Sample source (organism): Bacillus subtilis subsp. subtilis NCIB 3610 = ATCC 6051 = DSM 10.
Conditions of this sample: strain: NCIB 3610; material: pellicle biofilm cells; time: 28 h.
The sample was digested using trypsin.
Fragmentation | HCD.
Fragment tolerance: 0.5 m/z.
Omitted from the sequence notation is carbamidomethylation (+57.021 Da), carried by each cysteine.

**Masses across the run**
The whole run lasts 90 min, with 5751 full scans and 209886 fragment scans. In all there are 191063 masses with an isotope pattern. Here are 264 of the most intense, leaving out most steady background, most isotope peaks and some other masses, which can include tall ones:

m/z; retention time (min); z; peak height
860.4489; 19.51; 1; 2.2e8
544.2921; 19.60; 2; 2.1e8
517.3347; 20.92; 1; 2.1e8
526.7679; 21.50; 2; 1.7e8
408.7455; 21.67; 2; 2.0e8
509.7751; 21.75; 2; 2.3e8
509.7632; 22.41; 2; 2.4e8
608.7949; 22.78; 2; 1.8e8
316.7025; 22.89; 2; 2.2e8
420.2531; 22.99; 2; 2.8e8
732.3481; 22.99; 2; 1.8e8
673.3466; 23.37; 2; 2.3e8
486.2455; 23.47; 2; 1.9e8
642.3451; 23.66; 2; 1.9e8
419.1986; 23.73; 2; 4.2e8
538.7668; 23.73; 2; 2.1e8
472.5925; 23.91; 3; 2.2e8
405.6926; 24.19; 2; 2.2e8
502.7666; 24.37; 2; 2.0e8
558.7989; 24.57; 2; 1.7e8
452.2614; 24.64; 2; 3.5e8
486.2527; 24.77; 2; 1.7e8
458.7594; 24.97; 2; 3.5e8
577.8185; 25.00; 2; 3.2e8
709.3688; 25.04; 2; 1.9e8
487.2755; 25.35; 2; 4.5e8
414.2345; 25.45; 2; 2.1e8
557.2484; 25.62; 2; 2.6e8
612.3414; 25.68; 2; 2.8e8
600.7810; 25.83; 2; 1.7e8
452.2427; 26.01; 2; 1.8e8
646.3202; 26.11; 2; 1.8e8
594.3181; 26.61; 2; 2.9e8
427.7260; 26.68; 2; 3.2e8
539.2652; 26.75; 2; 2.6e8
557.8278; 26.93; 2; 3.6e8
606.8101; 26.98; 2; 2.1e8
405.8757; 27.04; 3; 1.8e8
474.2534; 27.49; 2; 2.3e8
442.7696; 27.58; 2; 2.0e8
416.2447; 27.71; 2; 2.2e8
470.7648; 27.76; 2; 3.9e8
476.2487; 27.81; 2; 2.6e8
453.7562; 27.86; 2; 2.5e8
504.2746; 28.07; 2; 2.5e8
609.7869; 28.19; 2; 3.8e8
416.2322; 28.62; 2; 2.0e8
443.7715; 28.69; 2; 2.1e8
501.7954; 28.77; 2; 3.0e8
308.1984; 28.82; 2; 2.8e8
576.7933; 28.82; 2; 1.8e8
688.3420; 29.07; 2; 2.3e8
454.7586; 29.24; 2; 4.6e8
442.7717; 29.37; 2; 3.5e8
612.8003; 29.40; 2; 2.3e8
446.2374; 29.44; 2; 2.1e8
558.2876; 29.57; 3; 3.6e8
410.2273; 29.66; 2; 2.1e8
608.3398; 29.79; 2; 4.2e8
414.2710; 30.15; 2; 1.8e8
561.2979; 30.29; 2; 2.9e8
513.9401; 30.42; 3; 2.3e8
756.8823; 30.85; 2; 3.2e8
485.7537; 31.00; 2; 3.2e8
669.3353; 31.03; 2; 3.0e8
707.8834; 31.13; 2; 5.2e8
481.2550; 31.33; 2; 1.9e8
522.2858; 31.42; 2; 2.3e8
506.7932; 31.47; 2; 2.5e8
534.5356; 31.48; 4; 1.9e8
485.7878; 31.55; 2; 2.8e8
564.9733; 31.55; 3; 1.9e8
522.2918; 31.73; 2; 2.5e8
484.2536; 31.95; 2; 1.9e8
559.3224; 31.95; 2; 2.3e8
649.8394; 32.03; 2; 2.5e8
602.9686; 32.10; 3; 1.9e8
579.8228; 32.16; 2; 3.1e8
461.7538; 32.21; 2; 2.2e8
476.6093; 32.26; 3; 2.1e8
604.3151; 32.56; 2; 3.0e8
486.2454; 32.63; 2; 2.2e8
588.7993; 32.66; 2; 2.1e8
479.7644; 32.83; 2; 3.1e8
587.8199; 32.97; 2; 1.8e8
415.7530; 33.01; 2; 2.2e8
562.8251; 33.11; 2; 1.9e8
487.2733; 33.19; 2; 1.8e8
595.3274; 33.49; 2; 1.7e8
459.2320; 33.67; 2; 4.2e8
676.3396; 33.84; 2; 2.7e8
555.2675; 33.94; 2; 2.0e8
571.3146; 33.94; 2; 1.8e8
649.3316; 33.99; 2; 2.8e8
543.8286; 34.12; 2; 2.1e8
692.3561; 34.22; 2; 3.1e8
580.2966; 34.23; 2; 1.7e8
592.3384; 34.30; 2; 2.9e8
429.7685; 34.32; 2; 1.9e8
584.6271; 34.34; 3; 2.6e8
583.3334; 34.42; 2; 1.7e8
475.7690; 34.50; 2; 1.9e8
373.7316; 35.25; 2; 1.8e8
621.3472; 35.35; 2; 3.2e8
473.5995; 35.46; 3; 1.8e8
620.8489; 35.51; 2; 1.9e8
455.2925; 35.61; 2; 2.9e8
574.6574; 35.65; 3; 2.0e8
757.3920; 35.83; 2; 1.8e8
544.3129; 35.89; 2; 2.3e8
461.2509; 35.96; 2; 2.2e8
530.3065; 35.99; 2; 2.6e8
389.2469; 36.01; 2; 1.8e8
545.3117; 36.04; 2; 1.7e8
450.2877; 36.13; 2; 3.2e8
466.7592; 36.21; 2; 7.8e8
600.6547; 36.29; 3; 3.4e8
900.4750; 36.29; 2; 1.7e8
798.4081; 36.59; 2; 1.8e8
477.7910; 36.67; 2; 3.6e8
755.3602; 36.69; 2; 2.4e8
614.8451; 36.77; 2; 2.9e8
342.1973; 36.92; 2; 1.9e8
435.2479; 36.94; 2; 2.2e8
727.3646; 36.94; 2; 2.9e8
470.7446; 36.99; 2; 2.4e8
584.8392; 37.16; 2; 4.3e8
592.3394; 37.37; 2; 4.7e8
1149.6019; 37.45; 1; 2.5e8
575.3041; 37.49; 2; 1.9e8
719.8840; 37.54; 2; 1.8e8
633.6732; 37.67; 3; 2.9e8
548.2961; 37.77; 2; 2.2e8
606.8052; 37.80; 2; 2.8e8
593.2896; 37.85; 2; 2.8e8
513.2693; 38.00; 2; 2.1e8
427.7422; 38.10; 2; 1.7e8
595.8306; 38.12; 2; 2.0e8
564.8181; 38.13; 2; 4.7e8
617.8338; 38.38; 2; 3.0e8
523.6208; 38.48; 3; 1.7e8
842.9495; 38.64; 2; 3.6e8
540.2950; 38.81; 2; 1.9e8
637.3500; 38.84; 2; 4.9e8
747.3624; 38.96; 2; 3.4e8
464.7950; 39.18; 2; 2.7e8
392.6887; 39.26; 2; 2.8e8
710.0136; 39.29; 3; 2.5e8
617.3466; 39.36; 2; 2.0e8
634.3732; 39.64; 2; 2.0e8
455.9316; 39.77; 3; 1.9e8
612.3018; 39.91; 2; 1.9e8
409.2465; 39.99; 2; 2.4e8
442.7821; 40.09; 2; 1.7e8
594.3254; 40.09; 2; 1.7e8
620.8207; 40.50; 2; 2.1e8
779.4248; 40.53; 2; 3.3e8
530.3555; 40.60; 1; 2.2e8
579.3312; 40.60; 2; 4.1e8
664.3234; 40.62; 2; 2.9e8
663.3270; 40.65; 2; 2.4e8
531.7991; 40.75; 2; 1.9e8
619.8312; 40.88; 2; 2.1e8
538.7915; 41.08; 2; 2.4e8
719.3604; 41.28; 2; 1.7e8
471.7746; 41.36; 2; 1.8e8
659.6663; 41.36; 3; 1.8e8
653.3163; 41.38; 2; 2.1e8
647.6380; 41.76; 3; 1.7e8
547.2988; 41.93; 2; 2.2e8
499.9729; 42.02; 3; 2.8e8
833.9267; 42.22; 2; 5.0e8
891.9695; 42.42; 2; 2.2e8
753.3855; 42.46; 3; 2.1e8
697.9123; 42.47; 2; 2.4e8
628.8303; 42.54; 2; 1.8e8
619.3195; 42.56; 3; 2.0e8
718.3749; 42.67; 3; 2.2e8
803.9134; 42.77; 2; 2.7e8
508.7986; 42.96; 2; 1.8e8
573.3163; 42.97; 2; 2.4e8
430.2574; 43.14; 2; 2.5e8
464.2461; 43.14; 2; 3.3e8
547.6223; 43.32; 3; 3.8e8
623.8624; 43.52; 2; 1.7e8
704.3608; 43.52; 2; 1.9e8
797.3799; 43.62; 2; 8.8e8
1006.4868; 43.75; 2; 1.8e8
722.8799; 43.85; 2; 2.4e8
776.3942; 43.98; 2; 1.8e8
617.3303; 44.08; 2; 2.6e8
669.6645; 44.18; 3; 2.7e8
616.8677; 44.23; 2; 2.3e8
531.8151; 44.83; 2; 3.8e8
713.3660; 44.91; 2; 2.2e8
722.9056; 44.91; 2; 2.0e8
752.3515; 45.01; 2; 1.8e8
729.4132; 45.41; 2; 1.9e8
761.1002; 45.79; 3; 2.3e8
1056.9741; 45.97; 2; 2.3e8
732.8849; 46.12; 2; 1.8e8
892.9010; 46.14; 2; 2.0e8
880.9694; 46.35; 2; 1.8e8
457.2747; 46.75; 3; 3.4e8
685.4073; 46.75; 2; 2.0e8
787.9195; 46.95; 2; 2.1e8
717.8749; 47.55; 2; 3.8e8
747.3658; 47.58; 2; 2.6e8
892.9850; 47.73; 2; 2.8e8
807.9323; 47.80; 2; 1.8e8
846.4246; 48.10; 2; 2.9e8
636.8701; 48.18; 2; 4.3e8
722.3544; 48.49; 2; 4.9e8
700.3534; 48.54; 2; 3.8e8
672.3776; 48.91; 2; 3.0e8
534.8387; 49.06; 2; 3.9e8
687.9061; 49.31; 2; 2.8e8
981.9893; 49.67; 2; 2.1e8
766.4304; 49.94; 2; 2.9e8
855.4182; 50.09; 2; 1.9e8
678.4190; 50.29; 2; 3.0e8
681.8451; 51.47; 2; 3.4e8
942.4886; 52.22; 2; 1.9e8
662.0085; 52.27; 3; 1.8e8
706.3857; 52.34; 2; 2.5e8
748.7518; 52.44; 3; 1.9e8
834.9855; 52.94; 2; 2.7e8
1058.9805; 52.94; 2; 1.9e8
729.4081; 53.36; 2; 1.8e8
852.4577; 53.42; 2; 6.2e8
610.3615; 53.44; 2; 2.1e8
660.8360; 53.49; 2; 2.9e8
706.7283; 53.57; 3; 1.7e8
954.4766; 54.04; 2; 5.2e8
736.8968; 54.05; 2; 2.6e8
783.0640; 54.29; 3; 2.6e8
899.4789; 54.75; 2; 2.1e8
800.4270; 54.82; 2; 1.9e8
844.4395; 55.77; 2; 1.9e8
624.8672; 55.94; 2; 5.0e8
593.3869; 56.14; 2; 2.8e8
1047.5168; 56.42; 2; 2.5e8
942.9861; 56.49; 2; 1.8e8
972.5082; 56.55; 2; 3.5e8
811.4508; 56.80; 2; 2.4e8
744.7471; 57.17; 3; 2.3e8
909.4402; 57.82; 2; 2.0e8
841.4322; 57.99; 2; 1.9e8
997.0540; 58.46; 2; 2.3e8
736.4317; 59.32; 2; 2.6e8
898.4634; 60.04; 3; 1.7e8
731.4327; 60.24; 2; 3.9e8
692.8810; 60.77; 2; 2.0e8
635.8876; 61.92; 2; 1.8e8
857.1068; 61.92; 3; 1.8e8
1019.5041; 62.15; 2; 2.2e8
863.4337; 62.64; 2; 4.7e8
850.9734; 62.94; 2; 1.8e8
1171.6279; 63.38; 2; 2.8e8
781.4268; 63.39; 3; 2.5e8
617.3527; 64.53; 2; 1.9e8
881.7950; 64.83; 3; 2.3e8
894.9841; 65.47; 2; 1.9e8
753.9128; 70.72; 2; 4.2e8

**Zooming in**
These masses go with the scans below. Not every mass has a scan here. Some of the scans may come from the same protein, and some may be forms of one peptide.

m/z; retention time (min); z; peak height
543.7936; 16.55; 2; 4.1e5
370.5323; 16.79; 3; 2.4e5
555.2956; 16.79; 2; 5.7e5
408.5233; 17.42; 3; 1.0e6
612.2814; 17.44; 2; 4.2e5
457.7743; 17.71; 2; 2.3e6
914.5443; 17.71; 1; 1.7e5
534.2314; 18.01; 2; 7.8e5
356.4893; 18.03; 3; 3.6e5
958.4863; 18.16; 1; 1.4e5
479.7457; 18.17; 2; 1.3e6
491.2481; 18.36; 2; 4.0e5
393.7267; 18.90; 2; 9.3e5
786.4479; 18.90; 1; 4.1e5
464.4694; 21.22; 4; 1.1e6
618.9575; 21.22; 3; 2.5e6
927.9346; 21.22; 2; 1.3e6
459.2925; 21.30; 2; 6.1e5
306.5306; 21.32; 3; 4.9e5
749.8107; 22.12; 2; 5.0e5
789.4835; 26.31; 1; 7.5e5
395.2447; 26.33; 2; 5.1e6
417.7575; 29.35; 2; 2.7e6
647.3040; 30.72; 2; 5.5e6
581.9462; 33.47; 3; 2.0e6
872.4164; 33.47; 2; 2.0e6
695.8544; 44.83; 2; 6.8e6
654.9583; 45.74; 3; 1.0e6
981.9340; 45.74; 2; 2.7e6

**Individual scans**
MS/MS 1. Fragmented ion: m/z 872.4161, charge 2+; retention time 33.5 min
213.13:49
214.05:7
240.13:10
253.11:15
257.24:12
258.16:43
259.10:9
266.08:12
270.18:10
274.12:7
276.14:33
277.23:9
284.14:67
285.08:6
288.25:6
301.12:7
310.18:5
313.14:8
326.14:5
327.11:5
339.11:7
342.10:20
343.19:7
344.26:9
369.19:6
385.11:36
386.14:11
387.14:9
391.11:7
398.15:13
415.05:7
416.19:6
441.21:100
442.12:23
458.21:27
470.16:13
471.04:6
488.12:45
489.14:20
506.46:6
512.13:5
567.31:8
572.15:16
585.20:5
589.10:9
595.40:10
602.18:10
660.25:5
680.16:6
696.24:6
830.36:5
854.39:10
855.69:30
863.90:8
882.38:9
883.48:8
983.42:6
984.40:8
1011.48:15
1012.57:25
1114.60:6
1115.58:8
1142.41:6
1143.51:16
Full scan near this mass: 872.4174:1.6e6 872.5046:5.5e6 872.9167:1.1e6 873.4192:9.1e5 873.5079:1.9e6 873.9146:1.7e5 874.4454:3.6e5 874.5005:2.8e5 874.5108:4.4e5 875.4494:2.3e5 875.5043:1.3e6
Putative peptide: LRDPLTGEEMNPDEK - confident, 99%
Source protein: ATP-dependent protease PrkA (prkA, P39134)
Peak identities: 253.11 b2-NH3, 258.16 y2-H2O, 270.18 b2, 276.14 y2, 385.11 b3, 386.14 b3 iso1, 391.11 y3, 470.16 y4-H2O, 488.12 y4, 489.14 y4 iso1, 567.31 a5, 585.20 y5-NH3, 595.40 b5, 602.18 y5, 696.24 b6, 882.38 b8, 983.42 a9, 1011.48 b9, 1114.60 a10, 1142.41 b10

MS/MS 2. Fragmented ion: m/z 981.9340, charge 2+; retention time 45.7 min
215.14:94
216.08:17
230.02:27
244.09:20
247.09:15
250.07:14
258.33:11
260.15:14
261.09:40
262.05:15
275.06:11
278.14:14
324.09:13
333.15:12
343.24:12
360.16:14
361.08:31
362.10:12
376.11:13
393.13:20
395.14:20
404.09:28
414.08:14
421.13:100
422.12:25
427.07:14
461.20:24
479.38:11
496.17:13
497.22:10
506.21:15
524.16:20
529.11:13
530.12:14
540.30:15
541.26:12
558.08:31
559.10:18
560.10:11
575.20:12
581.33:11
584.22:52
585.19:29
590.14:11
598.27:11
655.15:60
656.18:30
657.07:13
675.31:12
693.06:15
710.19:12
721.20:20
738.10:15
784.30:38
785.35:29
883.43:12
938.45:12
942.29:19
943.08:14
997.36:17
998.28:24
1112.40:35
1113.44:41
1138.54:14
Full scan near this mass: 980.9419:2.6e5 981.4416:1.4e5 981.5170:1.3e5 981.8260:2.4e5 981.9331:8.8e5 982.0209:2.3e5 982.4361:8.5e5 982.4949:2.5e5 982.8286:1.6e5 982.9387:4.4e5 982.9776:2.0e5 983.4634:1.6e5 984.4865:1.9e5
Putative peptide: TLMDNYLDNVEAYCNK - confident, 99%
Source protein: ATP-dependent protease PrkA (prkA, P39134)
Peak identities: 215.14 b2, 244.09 y2-NH3, 261.09 y2, 404.09 y3-NH3, 421.13 y3, 422.12 y3 iso1, 461.20 b4, 575.20 b5, 584.22 y4, 655.15 y5, 656.18 y5 iso1, 710.19 a6, 721.20 b6-NH3, 784.30 y6, 883.43 y7, 997.36 y8, 1112.40 y9

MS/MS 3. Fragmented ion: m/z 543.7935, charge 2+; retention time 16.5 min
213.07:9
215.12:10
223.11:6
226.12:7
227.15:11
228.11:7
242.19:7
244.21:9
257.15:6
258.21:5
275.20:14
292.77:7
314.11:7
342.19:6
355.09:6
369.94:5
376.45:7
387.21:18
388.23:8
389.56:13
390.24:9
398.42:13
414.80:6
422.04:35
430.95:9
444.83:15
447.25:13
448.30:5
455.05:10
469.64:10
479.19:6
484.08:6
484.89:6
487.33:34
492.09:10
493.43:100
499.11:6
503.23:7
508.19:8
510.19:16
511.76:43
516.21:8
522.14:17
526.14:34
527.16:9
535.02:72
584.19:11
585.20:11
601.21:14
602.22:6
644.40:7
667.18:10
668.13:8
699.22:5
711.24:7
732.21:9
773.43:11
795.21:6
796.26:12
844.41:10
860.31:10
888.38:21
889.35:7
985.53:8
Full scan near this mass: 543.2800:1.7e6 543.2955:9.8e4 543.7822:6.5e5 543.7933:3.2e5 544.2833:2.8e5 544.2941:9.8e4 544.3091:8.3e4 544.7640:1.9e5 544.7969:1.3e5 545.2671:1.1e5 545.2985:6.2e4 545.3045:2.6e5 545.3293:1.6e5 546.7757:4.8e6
Putative peptide: TPDEQQLKK - confident, 99%
Source protein: ATP-dependent protease PrkA (prkA, P39134)
Peak identities: 257.15 y2-H2O, 275.20 y2, 314.11 b3, 387.21 y6 2+, 444.83 y7 2+, 493.43 y8 2+, 516.21 y4, 535.02 parent-H2O 2+, 644.40 y5, 699.22 b6, 773.43 y6, 795.21 b7-NH3, 888.38 y7, 889.35 y7 iso1, 985.53 y8

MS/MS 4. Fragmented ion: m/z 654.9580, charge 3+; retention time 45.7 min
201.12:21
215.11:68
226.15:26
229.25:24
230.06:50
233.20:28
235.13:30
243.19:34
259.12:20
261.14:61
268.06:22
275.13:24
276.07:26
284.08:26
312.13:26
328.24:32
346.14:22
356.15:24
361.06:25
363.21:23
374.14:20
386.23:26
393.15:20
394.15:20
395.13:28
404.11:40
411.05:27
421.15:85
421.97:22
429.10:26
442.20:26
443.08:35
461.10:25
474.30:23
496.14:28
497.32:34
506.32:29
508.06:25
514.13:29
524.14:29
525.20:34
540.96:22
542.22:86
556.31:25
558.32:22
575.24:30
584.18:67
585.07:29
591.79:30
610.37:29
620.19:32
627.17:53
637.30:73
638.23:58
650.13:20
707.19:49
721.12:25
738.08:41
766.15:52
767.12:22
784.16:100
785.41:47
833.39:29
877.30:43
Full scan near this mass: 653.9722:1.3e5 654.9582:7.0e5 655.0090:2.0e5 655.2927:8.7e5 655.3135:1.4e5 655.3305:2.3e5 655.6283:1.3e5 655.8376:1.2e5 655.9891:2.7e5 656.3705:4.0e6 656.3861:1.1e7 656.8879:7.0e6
Same neutral mass as scan 2, in a different charge state and at about the same time. The peaks in common include scan 2's b2, b4, b5, y2, y3, y4 and y6.
Putative peptide: TLMDNYLDNVEAYCNK - confident, 99%
Source protein: ATP-dependent protease PrkA (prkA, P39134)
Peak identities: 215.11 b2, 243.19 y2-H2O, 261.14 y2, 346.14 b3, 421.15 y3, 421.97 y3 iso1, 442.20 y7 2+, 461.10 b4, 540.96 b9 2+, 575.24 b5, 584.18 y4, 585.07 y4 iso1, 637.30 y5-H2O, 784.16 y6, 833.39 b7-H2O

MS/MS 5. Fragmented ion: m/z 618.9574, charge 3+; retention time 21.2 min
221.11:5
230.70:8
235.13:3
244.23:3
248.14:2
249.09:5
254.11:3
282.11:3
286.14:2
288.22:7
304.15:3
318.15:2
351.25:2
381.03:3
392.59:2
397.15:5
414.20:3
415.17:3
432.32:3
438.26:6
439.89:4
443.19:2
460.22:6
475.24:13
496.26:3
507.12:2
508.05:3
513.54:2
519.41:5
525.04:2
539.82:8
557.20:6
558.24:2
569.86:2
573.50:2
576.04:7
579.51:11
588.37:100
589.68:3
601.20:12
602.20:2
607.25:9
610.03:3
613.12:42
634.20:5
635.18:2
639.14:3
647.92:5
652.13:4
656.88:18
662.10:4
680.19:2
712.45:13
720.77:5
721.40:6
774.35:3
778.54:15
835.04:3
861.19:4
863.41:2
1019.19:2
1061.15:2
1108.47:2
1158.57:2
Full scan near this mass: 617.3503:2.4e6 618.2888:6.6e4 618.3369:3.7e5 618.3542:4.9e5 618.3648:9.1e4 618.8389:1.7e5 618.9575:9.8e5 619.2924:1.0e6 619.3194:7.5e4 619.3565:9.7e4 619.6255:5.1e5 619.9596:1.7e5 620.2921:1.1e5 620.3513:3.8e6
Putative peptide: EGLDQHPSISSEDRER - confident, 99%
Source protein: ATP-dependent protease PrkA (prkA, P39134)
Peak identities: 282.11 b3-H2O, 304.15 y2, 397.15 b4-H2O, 415.17 b4, 460.22 y3, 475.24 y12-H2O 3+ or y12-NH3 3+, 496.26 y8 2+, 539.82 y9 2+, 579.51 y10-H2O 2+, 588.37 y10 2+, 613.12 parent-H2O 3+, 656.88 y11 2+, 680.19 b6, 720.77 y12 2+, 774.35 y6-NH3, 778.54 y13 2+, 835.04 y14 2+, 863.41 y15 2+

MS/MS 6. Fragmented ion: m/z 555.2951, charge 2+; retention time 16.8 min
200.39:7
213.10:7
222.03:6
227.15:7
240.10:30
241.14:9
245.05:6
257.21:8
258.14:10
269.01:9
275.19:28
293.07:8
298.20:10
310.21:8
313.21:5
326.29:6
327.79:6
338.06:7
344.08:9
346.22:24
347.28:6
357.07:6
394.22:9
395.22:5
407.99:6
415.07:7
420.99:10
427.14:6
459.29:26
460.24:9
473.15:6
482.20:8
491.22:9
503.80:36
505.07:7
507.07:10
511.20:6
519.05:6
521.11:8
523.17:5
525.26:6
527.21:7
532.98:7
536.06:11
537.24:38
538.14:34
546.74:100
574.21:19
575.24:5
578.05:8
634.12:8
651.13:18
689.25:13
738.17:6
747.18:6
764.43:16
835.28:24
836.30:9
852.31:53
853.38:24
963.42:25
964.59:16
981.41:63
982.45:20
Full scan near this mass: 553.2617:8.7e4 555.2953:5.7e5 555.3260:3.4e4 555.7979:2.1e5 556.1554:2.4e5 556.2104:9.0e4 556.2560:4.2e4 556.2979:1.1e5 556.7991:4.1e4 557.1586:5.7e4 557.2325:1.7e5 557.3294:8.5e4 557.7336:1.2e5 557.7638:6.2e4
Putative peptide: KEYDDIAKK - confident, 99%
Source protein: ATP-dependent protease PrkA (prkA, P39134)
Peak identities: 240.10 b2-H2O, 257.21 y2-H2O, 258.14 b2, 275.19 y2, 346.22 y3, 420.99 b3, 459.29 y4, 460.24 y4 iso1, 482.20 b8 2+ or y8-H2O 2+, 491.22 y8 2+, 519.05 b4-NH3, 536.06 b4, 574.21 y5, 575.24 y5 iso1, 634.12 b5-NH3, 651.13 b5, 689.25 y6, 747.18 b6-NH3, 764.43 b6, 835.28 b7, 836.30 b7 iso1, 852.31 y7, 853.38 y7 iso1, 963.42 b8, 964.59 b8 iso1, 981.41 y8, 982.45 y8 iso1

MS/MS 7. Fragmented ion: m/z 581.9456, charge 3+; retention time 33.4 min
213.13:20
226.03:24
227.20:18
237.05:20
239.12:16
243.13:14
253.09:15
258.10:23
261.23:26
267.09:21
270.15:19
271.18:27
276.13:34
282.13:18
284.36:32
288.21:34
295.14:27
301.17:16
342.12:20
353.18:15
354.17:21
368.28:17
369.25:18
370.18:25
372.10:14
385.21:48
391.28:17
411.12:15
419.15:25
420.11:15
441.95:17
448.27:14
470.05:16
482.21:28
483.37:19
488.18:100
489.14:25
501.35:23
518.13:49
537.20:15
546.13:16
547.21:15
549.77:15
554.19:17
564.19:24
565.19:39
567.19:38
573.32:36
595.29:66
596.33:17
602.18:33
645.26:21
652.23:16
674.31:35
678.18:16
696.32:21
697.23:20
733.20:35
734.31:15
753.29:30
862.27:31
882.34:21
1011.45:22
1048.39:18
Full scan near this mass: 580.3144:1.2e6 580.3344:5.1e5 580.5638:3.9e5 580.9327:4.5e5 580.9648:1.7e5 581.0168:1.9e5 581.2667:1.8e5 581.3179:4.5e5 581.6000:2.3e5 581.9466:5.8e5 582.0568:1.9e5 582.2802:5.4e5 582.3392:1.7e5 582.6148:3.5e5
The same neutral mass as scan 1, in a different charge state and at about the same time. Recurring here: that scan's b3, b5, b6, b8, b9, y2, y4 and y5.
Putative peptide: LRDPLTGEEMNPDEK - confident, 99%
Source protein: ATP-dependent protease PrkA (prkA, P39134)
Peak identities: 253.09 b2-NH3, 258.10 y2-H2O, 270.15 b2, 276.13 y2, 385.21 b3, 441.95 b8 2+, 482.21 b4, 488.18 y4, 489.14 y4 iso1, 595.29 b5, 596.33 b5 iso1, 602.18 y5, 696.32 b6, 733.20 y6, 734.31 y6 iso1, 753.29 b7, 862.27 y7, 882.34 b8, 1011.45 b9, 1048.39 y9

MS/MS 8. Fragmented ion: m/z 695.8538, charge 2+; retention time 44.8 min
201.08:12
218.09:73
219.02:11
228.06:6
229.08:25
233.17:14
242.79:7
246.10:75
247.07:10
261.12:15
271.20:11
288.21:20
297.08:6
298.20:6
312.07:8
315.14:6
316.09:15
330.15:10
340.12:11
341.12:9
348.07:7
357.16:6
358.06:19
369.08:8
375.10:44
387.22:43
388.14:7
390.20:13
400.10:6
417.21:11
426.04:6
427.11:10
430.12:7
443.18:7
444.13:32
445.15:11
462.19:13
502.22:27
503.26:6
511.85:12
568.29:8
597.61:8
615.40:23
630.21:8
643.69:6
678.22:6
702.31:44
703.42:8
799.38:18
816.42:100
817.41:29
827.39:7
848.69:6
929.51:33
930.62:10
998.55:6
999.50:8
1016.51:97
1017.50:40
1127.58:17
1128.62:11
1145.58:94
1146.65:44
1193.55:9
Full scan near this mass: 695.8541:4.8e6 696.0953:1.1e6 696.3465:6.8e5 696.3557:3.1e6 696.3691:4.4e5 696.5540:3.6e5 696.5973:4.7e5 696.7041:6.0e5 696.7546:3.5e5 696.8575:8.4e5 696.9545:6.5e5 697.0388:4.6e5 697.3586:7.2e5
Putative peptide: NMESINSLDVLR - confident, 99%
Source protein: ATP-dependent protease PrkA (prkA, P39134)
Peak identities: 218.09 a2, 228.06 b2-H2O, 229.08 b2-NH3, 246.10 b2, 271.20 y2-NH3, 288.21 y2, 357.16 b3-H2O, 358.06 b3-NH3, 375.10 b3, 387.22 y3, 388.14 y3 iso1, 444.13 b4-H2O, 462.19 b4, 502.22 y4, 503.26 y4 iso1, 615.40 y5, 702.31 y6, 703.42 y6 iso1, 799.38 y7-NH3, 816.42 y7, 817.41 y7 iso1, 929.51 y8, 930.62 y8 iso1, 998.55 y9-H2O, 999.50 y9-NH3, 1016.51 y9, 1017.50 y9 iso1, 1127.58 y10-H2O, 1128.62 y10-H2O iso1, 1145.58 y10, 1146.65 y10 iso1

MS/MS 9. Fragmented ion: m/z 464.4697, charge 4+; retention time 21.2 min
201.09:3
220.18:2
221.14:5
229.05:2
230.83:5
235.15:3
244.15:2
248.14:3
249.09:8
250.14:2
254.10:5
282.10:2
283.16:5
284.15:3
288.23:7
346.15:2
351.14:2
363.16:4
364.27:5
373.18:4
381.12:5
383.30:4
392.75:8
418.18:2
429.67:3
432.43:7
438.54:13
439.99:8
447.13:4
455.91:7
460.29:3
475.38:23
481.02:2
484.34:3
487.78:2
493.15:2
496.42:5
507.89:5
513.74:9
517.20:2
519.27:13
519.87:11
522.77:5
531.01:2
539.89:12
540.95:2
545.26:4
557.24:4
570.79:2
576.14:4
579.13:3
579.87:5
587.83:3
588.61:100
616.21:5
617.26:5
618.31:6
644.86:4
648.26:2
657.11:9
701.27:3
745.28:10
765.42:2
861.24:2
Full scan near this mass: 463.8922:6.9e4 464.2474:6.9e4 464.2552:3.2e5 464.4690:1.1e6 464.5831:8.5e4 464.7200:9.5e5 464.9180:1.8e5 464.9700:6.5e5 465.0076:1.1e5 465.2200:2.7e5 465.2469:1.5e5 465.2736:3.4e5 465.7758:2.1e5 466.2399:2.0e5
Same neutral mass as scan 5, at another charge and at about the same time. The peaks in common include that scan's y3, y9 2+, y10 2+ and y11 2+.
Putative peptide: EGLDQHPSISSEDRER - confident, 99%
Source protein: ATP-dependent protease PrkA (prkA, P39134)
Peak identities: 392.75 y10 3+, 438.54 y11 3+, 460.29 y3, 519.27 y13 3+, 539.89 y9 2+, 588.61 y10 2+, 657.11 y11 2+

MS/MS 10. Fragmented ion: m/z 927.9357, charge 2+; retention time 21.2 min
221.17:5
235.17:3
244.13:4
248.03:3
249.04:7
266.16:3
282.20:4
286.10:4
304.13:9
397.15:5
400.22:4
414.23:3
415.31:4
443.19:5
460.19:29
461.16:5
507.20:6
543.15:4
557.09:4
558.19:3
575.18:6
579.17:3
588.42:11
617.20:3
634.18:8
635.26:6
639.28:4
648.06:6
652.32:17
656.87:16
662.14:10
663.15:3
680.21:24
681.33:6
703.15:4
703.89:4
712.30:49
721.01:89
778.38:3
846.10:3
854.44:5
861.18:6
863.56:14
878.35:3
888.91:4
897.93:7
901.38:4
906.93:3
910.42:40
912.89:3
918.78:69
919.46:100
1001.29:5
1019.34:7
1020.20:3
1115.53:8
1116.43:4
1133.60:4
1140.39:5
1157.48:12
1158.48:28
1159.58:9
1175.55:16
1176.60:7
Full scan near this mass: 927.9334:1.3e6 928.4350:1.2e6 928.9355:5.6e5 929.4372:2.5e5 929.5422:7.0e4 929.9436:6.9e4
The same neutral mass as scan 5, at another charge and at about the same time. The peaks in common include that scan's b6, y2, y3, y10 2+, y11 2+, y12 2+, y13 2+ and y15 2+.
Putative peptide: EGLDQHPSISSEDRER - confident, 99%
Source protein: ATP-dependent protease PrkA (prkA, P39134)
Peak identities: 282.20 b3-H2O, 286.10 y2-H2O, 304.13 y2, 397.15 b4-H2O, 415.31 b4, 443.19 y3-NH3, 460.19 y3, 461.16 y3 iso1, 543.15 b5, 575.18 y4, 588.42 y10 2+, 652.32 a6, 656.87 y11 2+, 662.14 b6-H2O, 680.21 b6, 681.33 b6 iso1, 721.01 y12 2+, 778.38 y13 2+, 863.56 y15 2+, 878.35 y7, 918.78 parent-H2O 2+, 1133.60 b11-H2O, 1157.48 y10-H2O, 1158.48 y10-NH3, 1159.58 y10-NH3 iso1, 1175.55 y10, 1176.60 y10 iso1

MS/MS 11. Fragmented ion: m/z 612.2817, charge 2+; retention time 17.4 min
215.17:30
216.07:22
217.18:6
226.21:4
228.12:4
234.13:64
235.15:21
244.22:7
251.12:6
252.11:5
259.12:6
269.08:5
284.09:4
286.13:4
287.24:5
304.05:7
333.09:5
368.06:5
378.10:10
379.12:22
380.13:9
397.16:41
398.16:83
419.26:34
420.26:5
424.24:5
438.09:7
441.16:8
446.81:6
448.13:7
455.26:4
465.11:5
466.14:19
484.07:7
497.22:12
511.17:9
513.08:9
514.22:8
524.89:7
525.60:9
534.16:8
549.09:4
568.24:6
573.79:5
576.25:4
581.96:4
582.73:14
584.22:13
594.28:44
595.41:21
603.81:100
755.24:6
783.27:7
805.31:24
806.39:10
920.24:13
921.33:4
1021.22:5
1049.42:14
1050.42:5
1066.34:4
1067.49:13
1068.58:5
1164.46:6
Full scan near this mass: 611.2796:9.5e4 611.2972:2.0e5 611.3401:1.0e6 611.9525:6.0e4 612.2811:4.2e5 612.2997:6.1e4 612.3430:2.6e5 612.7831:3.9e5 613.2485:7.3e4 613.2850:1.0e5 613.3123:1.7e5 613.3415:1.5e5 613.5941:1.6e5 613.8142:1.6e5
Putative peptide: RFDYNSHER - confident, 99%
Source protein: ATP-dependent protease PrkA (prkA, P39134)
Peak identities: 419.26 b3, 420.26 b3 iso1, 424.24 y3-NH3, 441.16 y3, 511.17 y4-NH3, 783.27 b6, 805.31 y6, 806.39 y6 iso1, 920.24 y7 or b7, 1049.42 b8, 1067.49 y8, 1068.58 y8 iso1

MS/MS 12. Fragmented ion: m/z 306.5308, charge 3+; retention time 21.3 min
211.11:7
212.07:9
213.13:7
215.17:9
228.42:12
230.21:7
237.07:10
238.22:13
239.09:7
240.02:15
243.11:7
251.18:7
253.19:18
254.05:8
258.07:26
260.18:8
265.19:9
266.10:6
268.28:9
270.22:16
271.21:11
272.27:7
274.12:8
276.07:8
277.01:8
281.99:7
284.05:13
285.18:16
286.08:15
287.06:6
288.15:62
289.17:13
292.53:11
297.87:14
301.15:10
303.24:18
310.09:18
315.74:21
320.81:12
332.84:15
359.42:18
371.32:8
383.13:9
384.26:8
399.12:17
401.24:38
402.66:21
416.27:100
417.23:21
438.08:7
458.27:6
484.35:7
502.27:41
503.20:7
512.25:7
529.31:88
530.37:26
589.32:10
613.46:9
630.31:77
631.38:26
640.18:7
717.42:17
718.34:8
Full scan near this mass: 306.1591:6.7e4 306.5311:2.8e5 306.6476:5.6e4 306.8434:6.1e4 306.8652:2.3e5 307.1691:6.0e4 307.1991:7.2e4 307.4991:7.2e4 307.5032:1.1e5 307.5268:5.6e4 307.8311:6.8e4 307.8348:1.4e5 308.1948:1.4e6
Putative peptide: ISSTIIRK - confident, 99%
Source protein: ATP-dependent protease PrkA (prkA, P39134)
Peak identities: 260.18 a3, 265.19 y4 2+, 285.18 y2-H2O, 288.15 b3, 303.24 y2, 315.74 y5 2+, 359.42 y6 2+, 402.66 y7 2+, 416.27 y3, 417.23 y3 iso1, 502.27 b5, 503.20 b5 iso1, 529.31 y4, 530.37 y4 iso1, 630.31 y5, 631.38 y5 iso1, 717.42 y6, 718.34 y6 iso1

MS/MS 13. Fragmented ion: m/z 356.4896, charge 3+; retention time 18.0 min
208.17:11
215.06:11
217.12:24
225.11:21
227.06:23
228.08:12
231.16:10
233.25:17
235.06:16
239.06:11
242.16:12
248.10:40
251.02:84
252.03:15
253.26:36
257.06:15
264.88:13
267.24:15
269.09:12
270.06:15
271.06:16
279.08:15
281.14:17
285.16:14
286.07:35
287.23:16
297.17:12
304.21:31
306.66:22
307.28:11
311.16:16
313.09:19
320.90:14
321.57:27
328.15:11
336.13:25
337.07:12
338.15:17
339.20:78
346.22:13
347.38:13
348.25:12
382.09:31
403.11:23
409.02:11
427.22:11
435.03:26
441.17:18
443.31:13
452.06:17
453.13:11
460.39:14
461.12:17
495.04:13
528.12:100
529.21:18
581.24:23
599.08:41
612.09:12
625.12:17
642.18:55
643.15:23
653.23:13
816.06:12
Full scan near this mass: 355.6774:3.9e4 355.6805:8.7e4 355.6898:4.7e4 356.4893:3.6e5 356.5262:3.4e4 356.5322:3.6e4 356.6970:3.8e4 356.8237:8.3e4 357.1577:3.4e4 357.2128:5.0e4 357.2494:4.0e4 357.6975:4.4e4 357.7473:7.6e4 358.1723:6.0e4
Putative peptide: FDYNSHER - confident, 99%
Source protein: ATP-dependent protease PrkA (prkA, P39134)
Peak identities: 235.06 a2, 264.88 y4 2+, 304.21 y2, 321.57 y5 2+, 403.11 y6 2+, 441.17 y3, 528.12 y4, 529.21 y4 iso1, 642.18 y5, 643.15 y5 iso1

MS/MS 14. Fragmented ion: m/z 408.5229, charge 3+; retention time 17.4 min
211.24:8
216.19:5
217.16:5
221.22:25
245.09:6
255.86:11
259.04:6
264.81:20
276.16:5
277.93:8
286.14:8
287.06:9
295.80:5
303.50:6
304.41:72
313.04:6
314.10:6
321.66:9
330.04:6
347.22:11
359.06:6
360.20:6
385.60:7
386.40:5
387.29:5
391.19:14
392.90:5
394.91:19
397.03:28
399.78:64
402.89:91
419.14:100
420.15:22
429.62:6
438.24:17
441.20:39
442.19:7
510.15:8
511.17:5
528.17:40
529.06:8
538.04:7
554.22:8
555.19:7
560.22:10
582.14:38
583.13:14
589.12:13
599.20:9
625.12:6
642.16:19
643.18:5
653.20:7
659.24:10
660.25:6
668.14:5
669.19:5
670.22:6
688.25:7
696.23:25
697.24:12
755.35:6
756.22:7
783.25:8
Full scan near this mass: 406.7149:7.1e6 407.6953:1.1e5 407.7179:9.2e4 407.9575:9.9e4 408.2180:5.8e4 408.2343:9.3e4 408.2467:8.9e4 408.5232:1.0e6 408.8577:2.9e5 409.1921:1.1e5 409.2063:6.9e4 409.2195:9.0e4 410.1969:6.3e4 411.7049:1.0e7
Same neutral mass as scan 11, in a different charge state and at about the same time. Shared peaks include that scan's b3, b6 and y3.
Putative peptide: RFDYNSHER - confident, 99%
Source protein: ATP-dependent protease PrkA (prkA, P39134)
Peak identities: 221.22 y3 2+, 264.81 y4 2+, 276.16 a2, 286.14 b2-H2O or y2-H2O, 287.06 b2-NH3 or y2-NH3, 304.41 y2 or b2, 321.66 y5 2+, 391.19 a3, 419.14 b3, 420.15 b3 iso1, 441.20 y3, 442.19 y3 iso1, 528.17 y4, 529.06 y4 iso1, 582.14 b4, 583.13 b4 iso1, 642.16 y5, 643.18 y5 iso1, 696.23 b5, 697.24 b5 iso1, 783.25 b6

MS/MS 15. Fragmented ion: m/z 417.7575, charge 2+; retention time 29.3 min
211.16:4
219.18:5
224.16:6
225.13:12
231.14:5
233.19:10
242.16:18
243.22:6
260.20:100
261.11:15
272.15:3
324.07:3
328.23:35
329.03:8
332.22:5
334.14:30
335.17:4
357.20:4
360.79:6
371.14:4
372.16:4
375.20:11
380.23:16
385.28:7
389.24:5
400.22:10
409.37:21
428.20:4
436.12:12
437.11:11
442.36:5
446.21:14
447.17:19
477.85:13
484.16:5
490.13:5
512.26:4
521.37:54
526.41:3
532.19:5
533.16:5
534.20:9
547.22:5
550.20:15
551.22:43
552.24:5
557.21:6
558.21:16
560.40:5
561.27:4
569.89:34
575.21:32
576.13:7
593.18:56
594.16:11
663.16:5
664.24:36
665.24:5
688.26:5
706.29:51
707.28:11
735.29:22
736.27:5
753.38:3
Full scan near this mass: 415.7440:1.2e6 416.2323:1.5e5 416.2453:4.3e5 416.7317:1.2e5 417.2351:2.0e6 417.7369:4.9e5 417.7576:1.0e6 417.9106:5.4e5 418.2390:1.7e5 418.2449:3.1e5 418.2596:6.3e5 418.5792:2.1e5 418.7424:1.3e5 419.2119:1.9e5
Putative peptide: KLFADLK - confident, 99%
Source protein: ATP-dependent protease PrkA (prkA, P39134)
Peak identities: 224.16 b2-H2O, 225.13 b2-NH3, 242.16 b2, 260.20 y2, 357.20 y3-H2O, 371.14 b3-H2O, 372.16 b3-NH3, 375.20 y3, 389.24 b3, 428.20 y4-H2O, 446.21 y4, 557.21 b5-H2O, 558.21 b5-NH3, 575.21 b5, 576.13 b5 iso1, 593.18 y5, 594.16 y5 iso1, 706.29 y6, 707.28 y6 iso1

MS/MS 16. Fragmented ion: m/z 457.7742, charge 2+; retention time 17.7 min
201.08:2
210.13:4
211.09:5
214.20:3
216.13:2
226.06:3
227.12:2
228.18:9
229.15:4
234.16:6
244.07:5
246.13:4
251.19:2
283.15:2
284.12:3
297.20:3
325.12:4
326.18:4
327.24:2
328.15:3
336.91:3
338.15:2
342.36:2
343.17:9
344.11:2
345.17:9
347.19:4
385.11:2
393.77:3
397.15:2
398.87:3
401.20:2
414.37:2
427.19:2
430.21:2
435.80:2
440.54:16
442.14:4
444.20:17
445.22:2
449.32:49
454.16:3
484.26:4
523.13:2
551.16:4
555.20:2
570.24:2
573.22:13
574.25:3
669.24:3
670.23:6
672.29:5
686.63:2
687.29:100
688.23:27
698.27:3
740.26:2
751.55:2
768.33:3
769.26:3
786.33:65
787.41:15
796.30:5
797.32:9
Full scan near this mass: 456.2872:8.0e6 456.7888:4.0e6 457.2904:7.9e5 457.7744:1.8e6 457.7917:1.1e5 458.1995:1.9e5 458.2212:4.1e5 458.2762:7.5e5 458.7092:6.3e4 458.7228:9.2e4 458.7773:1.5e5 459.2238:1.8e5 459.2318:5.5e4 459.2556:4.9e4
Putative peptide: KVNEVVAR - confident, 99%
Source protein: ATP-dependent protease PrkA (prkA, P39134)
Peak identities: 210.13 b2-H2O, 211.09 b2-NH3, 228.18 b2, 246.13 y2, 325.12 b3-NH3, 328.15 y3-NH3, 345.17 y3, 444.20 y4, 445.22 y4 iso1, 454.16 b4-NH3, 555.20 y5-H2O, 570.24 b5, 573.22 y5, 574.25 y5 iso1, 670.23 y6-NH3, 687.29 y6, 688.23 y6 iso1, 768.33 y7-H2O, 786.33 y7, 787.41 y7 iso1

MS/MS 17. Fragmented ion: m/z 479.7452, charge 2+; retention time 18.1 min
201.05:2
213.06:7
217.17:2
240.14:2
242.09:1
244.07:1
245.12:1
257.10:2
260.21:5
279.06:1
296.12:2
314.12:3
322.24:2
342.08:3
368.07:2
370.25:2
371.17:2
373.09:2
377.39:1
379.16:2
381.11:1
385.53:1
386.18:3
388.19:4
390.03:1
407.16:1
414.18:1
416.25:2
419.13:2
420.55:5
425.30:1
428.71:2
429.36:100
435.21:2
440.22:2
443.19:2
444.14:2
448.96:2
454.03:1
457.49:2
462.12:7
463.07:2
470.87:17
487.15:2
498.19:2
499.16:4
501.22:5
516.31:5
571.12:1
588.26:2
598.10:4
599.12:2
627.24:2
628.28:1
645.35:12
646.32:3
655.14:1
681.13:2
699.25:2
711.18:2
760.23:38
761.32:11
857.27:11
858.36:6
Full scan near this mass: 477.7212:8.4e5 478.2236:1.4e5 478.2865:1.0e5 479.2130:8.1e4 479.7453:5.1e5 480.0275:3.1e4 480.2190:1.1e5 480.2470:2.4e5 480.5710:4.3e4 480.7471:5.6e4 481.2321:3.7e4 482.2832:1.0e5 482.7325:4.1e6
Compared with scan 3, the neutral mass is about 128.10 Da lighter. Recurring here: that scan's b3 and b6. Shifted by that mass: scan 3's y4 to 388.19 (y3 here), y5 to 516.31 (y4 here), y6 to 645.35 (y5 here), y7 to 760.23 (y6 here), y8 to 857.27 (y7 here).
Putative peptide: TPDEQQLK - confident, 99%
Source protein: ATP-dependent protease PrkA (prkA, P39134)
Peak identities: 260.21 y2, 296.12 b3-H2O, 314.12 b3, 370.25 y3-H2O, 371.17 y3-NH3, 388.19 y3, 429.36 y7 2+, 470.87 parent-H2O 2+, 516.31 y4, 627.24 y5-H2O, 645.35 y5, 646.32 y5 iso1, 699.25 b6, 760.23 y6, 761.32 y6 iso1, 857.27 y7, 858.36 y7 iso1

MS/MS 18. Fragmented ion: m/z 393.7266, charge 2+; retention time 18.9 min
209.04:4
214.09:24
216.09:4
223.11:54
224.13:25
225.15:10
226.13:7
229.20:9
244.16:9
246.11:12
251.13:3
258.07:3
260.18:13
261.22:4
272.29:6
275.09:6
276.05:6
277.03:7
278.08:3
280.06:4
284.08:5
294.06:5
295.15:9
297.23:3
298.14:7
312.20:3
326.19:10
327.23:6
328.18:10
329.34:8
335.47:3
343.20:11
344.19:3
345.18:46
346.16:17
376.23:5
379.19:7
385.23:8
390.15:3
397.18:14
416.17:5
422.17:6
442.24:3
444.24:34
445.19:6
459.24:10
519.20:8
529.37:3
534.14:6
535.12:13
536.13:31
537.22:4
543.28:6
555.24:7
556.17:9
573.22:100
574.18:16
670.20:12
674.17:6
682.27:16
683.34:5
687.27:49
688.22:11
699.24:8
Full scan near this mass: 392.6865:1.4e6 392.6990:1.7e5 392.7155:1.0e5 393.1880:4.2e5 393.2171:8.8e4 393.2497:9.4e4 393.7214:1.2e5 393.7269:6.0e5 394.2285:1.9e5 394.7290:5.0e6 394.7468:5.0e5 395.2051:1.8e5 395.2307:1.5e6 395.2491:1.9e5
Compared with scan 16, this peptide measures about 128.10 Da lighter. Recurring here: scan 16's y2, y3, y4, y5 and y6. Shifted by that mass: that scan's b5 to 442.24 (b4 here).
Putative peptide: VNEVVAR - confident, 99%
Source protein: ATP-dependent protease PrkA (prkA, P39134)
Peak identities: 214.09 b2, 223.11 y4 2+, 246.11 y2, 326.19 b3-NH3, 328.18 y3-NH3, 343.20 b3, 345.18 y3, 442.24 b4, 444.24 y4, 445.19 y4 iso1, 555.24 y5-H2O, 573.22 y5, 574.18 y5 iso1, 687.27 y6, 688.22 y6 iso1

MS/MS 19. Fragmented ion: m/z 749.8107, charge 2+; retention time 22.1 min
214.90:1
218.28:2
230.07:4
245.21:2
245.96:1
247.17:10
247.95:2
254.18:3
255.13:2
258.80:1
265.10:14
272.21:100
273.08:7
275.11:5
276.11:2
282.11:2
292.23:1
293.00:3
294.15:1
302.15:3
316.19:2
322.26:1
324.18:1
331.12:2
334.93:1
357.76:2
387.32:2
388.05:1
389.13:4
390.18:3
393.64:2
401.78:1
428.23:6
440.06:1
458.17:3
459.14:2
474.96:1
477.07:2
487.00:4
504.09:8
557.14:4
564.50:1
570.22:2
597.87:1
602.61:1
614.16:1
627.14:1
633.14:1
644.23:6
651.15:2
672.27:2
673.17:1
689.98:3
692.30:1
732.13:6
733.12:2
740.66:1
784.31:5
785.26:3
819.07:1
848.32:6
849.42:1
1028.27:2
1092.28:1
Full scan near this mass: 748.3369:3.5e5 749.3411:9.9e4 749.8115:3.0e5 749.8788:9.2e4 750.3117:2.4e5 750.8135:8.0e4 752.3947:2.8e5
Putative peptide: EYNDEGM(ox)SGIDPR - confident, 99%
Source protein: ATP-dependent protease PrkA (prkA, P39134)
Peak identities: 265.10 a2, 272.21 y2, 275.11 b2-H2O, 293.00 b2, 389.13 b3-H2O, 504.09 b4-H2O, 557.14 y5, 644.23 y6, 848.32 y8, 849.42 y8 iso1

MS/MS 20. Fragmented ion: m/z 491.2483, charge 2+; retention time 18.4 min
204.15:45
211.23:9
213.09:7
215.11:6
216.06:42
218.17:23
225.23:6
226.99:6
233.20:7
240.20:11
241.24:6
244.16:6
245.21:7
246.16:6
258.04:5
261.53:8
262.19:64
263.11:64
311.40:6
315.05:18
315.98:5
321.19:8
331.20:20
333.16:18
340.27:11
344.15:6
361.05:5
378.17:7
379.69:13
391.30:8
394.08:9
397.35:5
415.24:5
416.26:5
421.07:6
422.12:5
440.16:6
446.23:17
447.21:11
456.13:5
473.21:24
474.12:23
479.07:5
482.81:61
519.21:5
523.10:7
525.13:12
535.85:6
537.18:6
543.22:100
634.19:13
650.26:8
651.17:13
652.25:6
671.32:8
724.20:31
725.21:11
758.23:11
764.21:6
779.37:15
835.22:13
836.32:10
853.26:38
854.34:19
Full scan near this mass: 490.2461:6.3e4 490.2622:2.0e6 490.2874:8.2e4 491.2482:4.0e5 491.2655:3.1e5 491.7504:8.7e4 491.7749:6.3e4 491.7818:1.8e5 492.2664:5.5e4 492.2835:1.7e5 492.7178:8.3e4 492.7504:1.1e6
Relative to scan 6, this peptide measures about 128.09 Da lighter. Shared peaks include that scan's b2, b3, b5, b6 and b7. Shifted by that mass: that scan's y3 to 218.17 (y2 here), y4 to 331.20 (y3 here), y5 to 446.23 (y4 here), y7 to 724.20 (y6 here), y8 to 853.26 (y7 here).
Putative peptide: KEYDDIAK - confident, 99%
Source protein: ATP-dependent protease PrkA (prkA, P39134)
Peak identities: 218.17 y2, 240.20 b2-H2O, 258.04 b2, 331.20 y3, 421.07 b3, 446.23 y4, 519.21 b4-NH3, 634.19 b5-NH3, 651.17 b5, 652.25 b5 iso1, 724.20 y6, 725.21 y6 iso1, 764.21 b6, 835.22 b7, 853.26 y7, 854.34 y7 iso1

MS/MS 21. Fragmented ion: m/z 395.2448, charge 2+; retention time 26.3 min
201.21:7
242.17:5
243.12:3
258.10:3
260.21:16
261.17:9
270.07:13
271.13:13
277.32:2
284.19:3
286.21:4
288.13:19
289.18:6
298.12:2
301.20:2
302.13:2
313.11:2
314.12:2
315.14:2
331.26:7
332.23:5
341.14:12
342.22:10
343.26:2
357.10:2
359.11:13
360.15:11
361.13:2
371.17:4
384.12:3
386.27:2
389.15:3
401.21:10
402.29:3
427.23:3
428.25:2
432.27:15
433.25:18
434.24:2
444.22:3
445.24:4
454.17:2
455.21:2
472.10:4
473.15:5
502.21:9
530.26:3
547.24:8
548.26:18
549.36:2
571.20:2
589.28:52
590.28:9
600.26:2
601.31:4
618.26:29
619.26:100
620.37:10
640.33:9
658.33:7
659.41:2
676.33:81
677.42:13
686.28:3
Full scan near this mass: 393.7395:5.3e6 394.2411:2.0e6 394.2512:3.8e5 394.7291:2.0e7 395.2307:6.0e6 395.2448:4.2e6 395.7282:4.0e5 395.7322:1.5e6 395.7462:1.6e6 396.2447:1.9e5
Putative peptide: ISSTIIR - probable, 95%
Source protein: ATP-dependent protease PrkA (prkA, P39134) (or a close relative)
Peak identities: 260.21 a3, 270.07 b3-H2O, 288.13 b3 or y2, 371.17 b4-H2O, 389.15 b4, 401.21 y3, 402.29 y3 iso1, 502.21 b5 or y4, 589.28 y5, 590.28 y5 iso1, 658.33 y6-H2O, 676.33 y6, 677.42 y6 iso1

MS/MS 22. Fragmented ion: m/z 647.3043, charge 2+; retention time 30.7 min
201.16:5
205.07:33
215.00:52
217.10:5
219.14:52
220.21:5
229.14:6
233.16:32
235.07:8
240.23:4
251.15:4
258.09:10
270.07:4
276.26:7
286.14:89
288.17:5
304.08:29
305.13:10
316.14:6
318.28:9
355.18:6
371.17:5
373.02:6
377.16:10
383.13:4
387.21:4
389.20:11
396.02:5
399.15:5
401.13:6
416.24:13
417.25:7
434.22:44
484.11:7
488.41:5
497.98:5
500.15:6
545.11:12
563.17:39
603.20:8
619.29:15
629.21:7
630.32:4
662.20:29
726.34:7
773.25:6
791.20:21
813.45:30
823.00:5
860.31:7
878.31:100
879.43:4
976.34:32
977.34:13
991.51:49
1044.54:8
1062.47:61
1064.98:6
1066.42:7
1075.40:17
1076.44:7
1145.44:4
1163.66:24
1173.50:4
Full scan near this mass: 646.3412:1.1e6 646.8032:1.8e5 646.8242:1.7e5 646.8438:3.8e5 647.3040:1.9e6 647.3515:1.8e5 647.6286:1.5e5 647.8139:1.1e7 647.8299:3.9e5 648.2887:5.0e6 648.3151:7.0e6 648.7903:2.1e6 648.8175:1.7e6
Putative peptide: AFVYSYEESAK - confident, 99%
Source protein: ATP-dependent protease PrkA (prkA, P39134)
Peak identities: 219.14 b2, 288.17 y3-NH3, 305.13 y3, 318.28 b3, 416.24 y4-H2O, 434.22 y4, 545.11 y5-H2O, 563.17 y5, 726.34 y6, 813.45 y7, 860.31 b7, 976.34 y8, 977.34 y8 iso1, 1075.40 y9, 1076.44 b9

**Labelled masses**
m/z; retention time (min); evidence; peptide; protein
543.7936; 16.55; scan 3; TPDEQQLKK; prkA
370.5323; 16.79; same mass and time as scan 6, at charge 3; KEYDDIAKK; prkA
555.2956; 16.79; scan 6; KEYDDIAKK; prkA
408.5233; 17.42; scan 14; RFDYNSHER; prkA
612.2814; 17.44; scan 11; RFDYNSHER; prkA
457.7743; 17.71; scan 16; KVNEVVAR; prkA
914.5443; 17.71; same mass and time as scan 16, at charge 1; KVNEVVAR; prkA
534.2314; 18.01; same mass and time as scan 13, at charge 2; FDYNSHER; prkA
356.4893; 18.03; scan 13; FDYNSHER; prkA
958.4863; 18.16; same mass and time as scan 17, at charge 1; TPDEQQLK; prkA
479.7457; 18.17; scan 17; TPDEQQLK; prkA
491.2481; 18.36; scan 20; KEYDDIAK; prkA
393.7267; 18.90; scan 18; VNEVVAR; prkA
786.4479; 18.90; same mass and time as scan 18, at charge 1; VNEVVAR; prkA
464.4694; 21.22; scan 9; EGLDQHPSISSEDRER; prkA
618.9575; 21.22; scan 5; EGLDQHPSISSEDRER; prkA
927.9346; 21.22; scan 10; EGLDQHPSISSEDRER; prkA
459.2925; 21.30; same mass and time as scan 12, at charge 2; ISSTIIRK; prkA
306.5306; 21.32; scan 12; ISSTIIRK; prkA
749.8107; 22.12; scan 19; EYNDEGM(ox)SGIDPR; prkA
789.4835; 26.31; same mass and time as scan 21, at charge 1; ISSTIIR; prkA (or a close relative)
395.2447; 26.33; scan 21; ISSTIIR; prkA (or a close relative)
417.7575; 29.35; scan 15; KLFADLK; prkA
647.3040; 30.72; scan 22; AFVYSYEESAK; prkA
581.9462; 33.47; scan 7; LRDPLTGEEMNPDEK; prkA
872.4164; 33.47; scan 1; LRDPLTGEEMNPDEK; prkA
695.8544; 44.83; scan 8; NMESINSLDVLR; prkA
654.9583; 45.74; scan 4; TLMDNYLDNVEAYCNK; prkA
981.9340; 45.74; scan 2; TLMDNYLDNVEAYCNK; prkA

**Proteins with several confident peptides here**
- Scans 1, 2, 3, 4, 5, 6, 7, 8, 9, 10, 11, 12, 13, 14, 15, 16, 17, 18, 19, 20, 21 and 22: 17 peptides of ATP-dependent protease PrkA (prkA, P39134). These scans cover residues 400-412, 418-437, 441-456, 466-474, 479-505, 508-522, 558-566, 574-580 and 591-606 of its 631 residues. 1 of the peptides could also come from a close relative.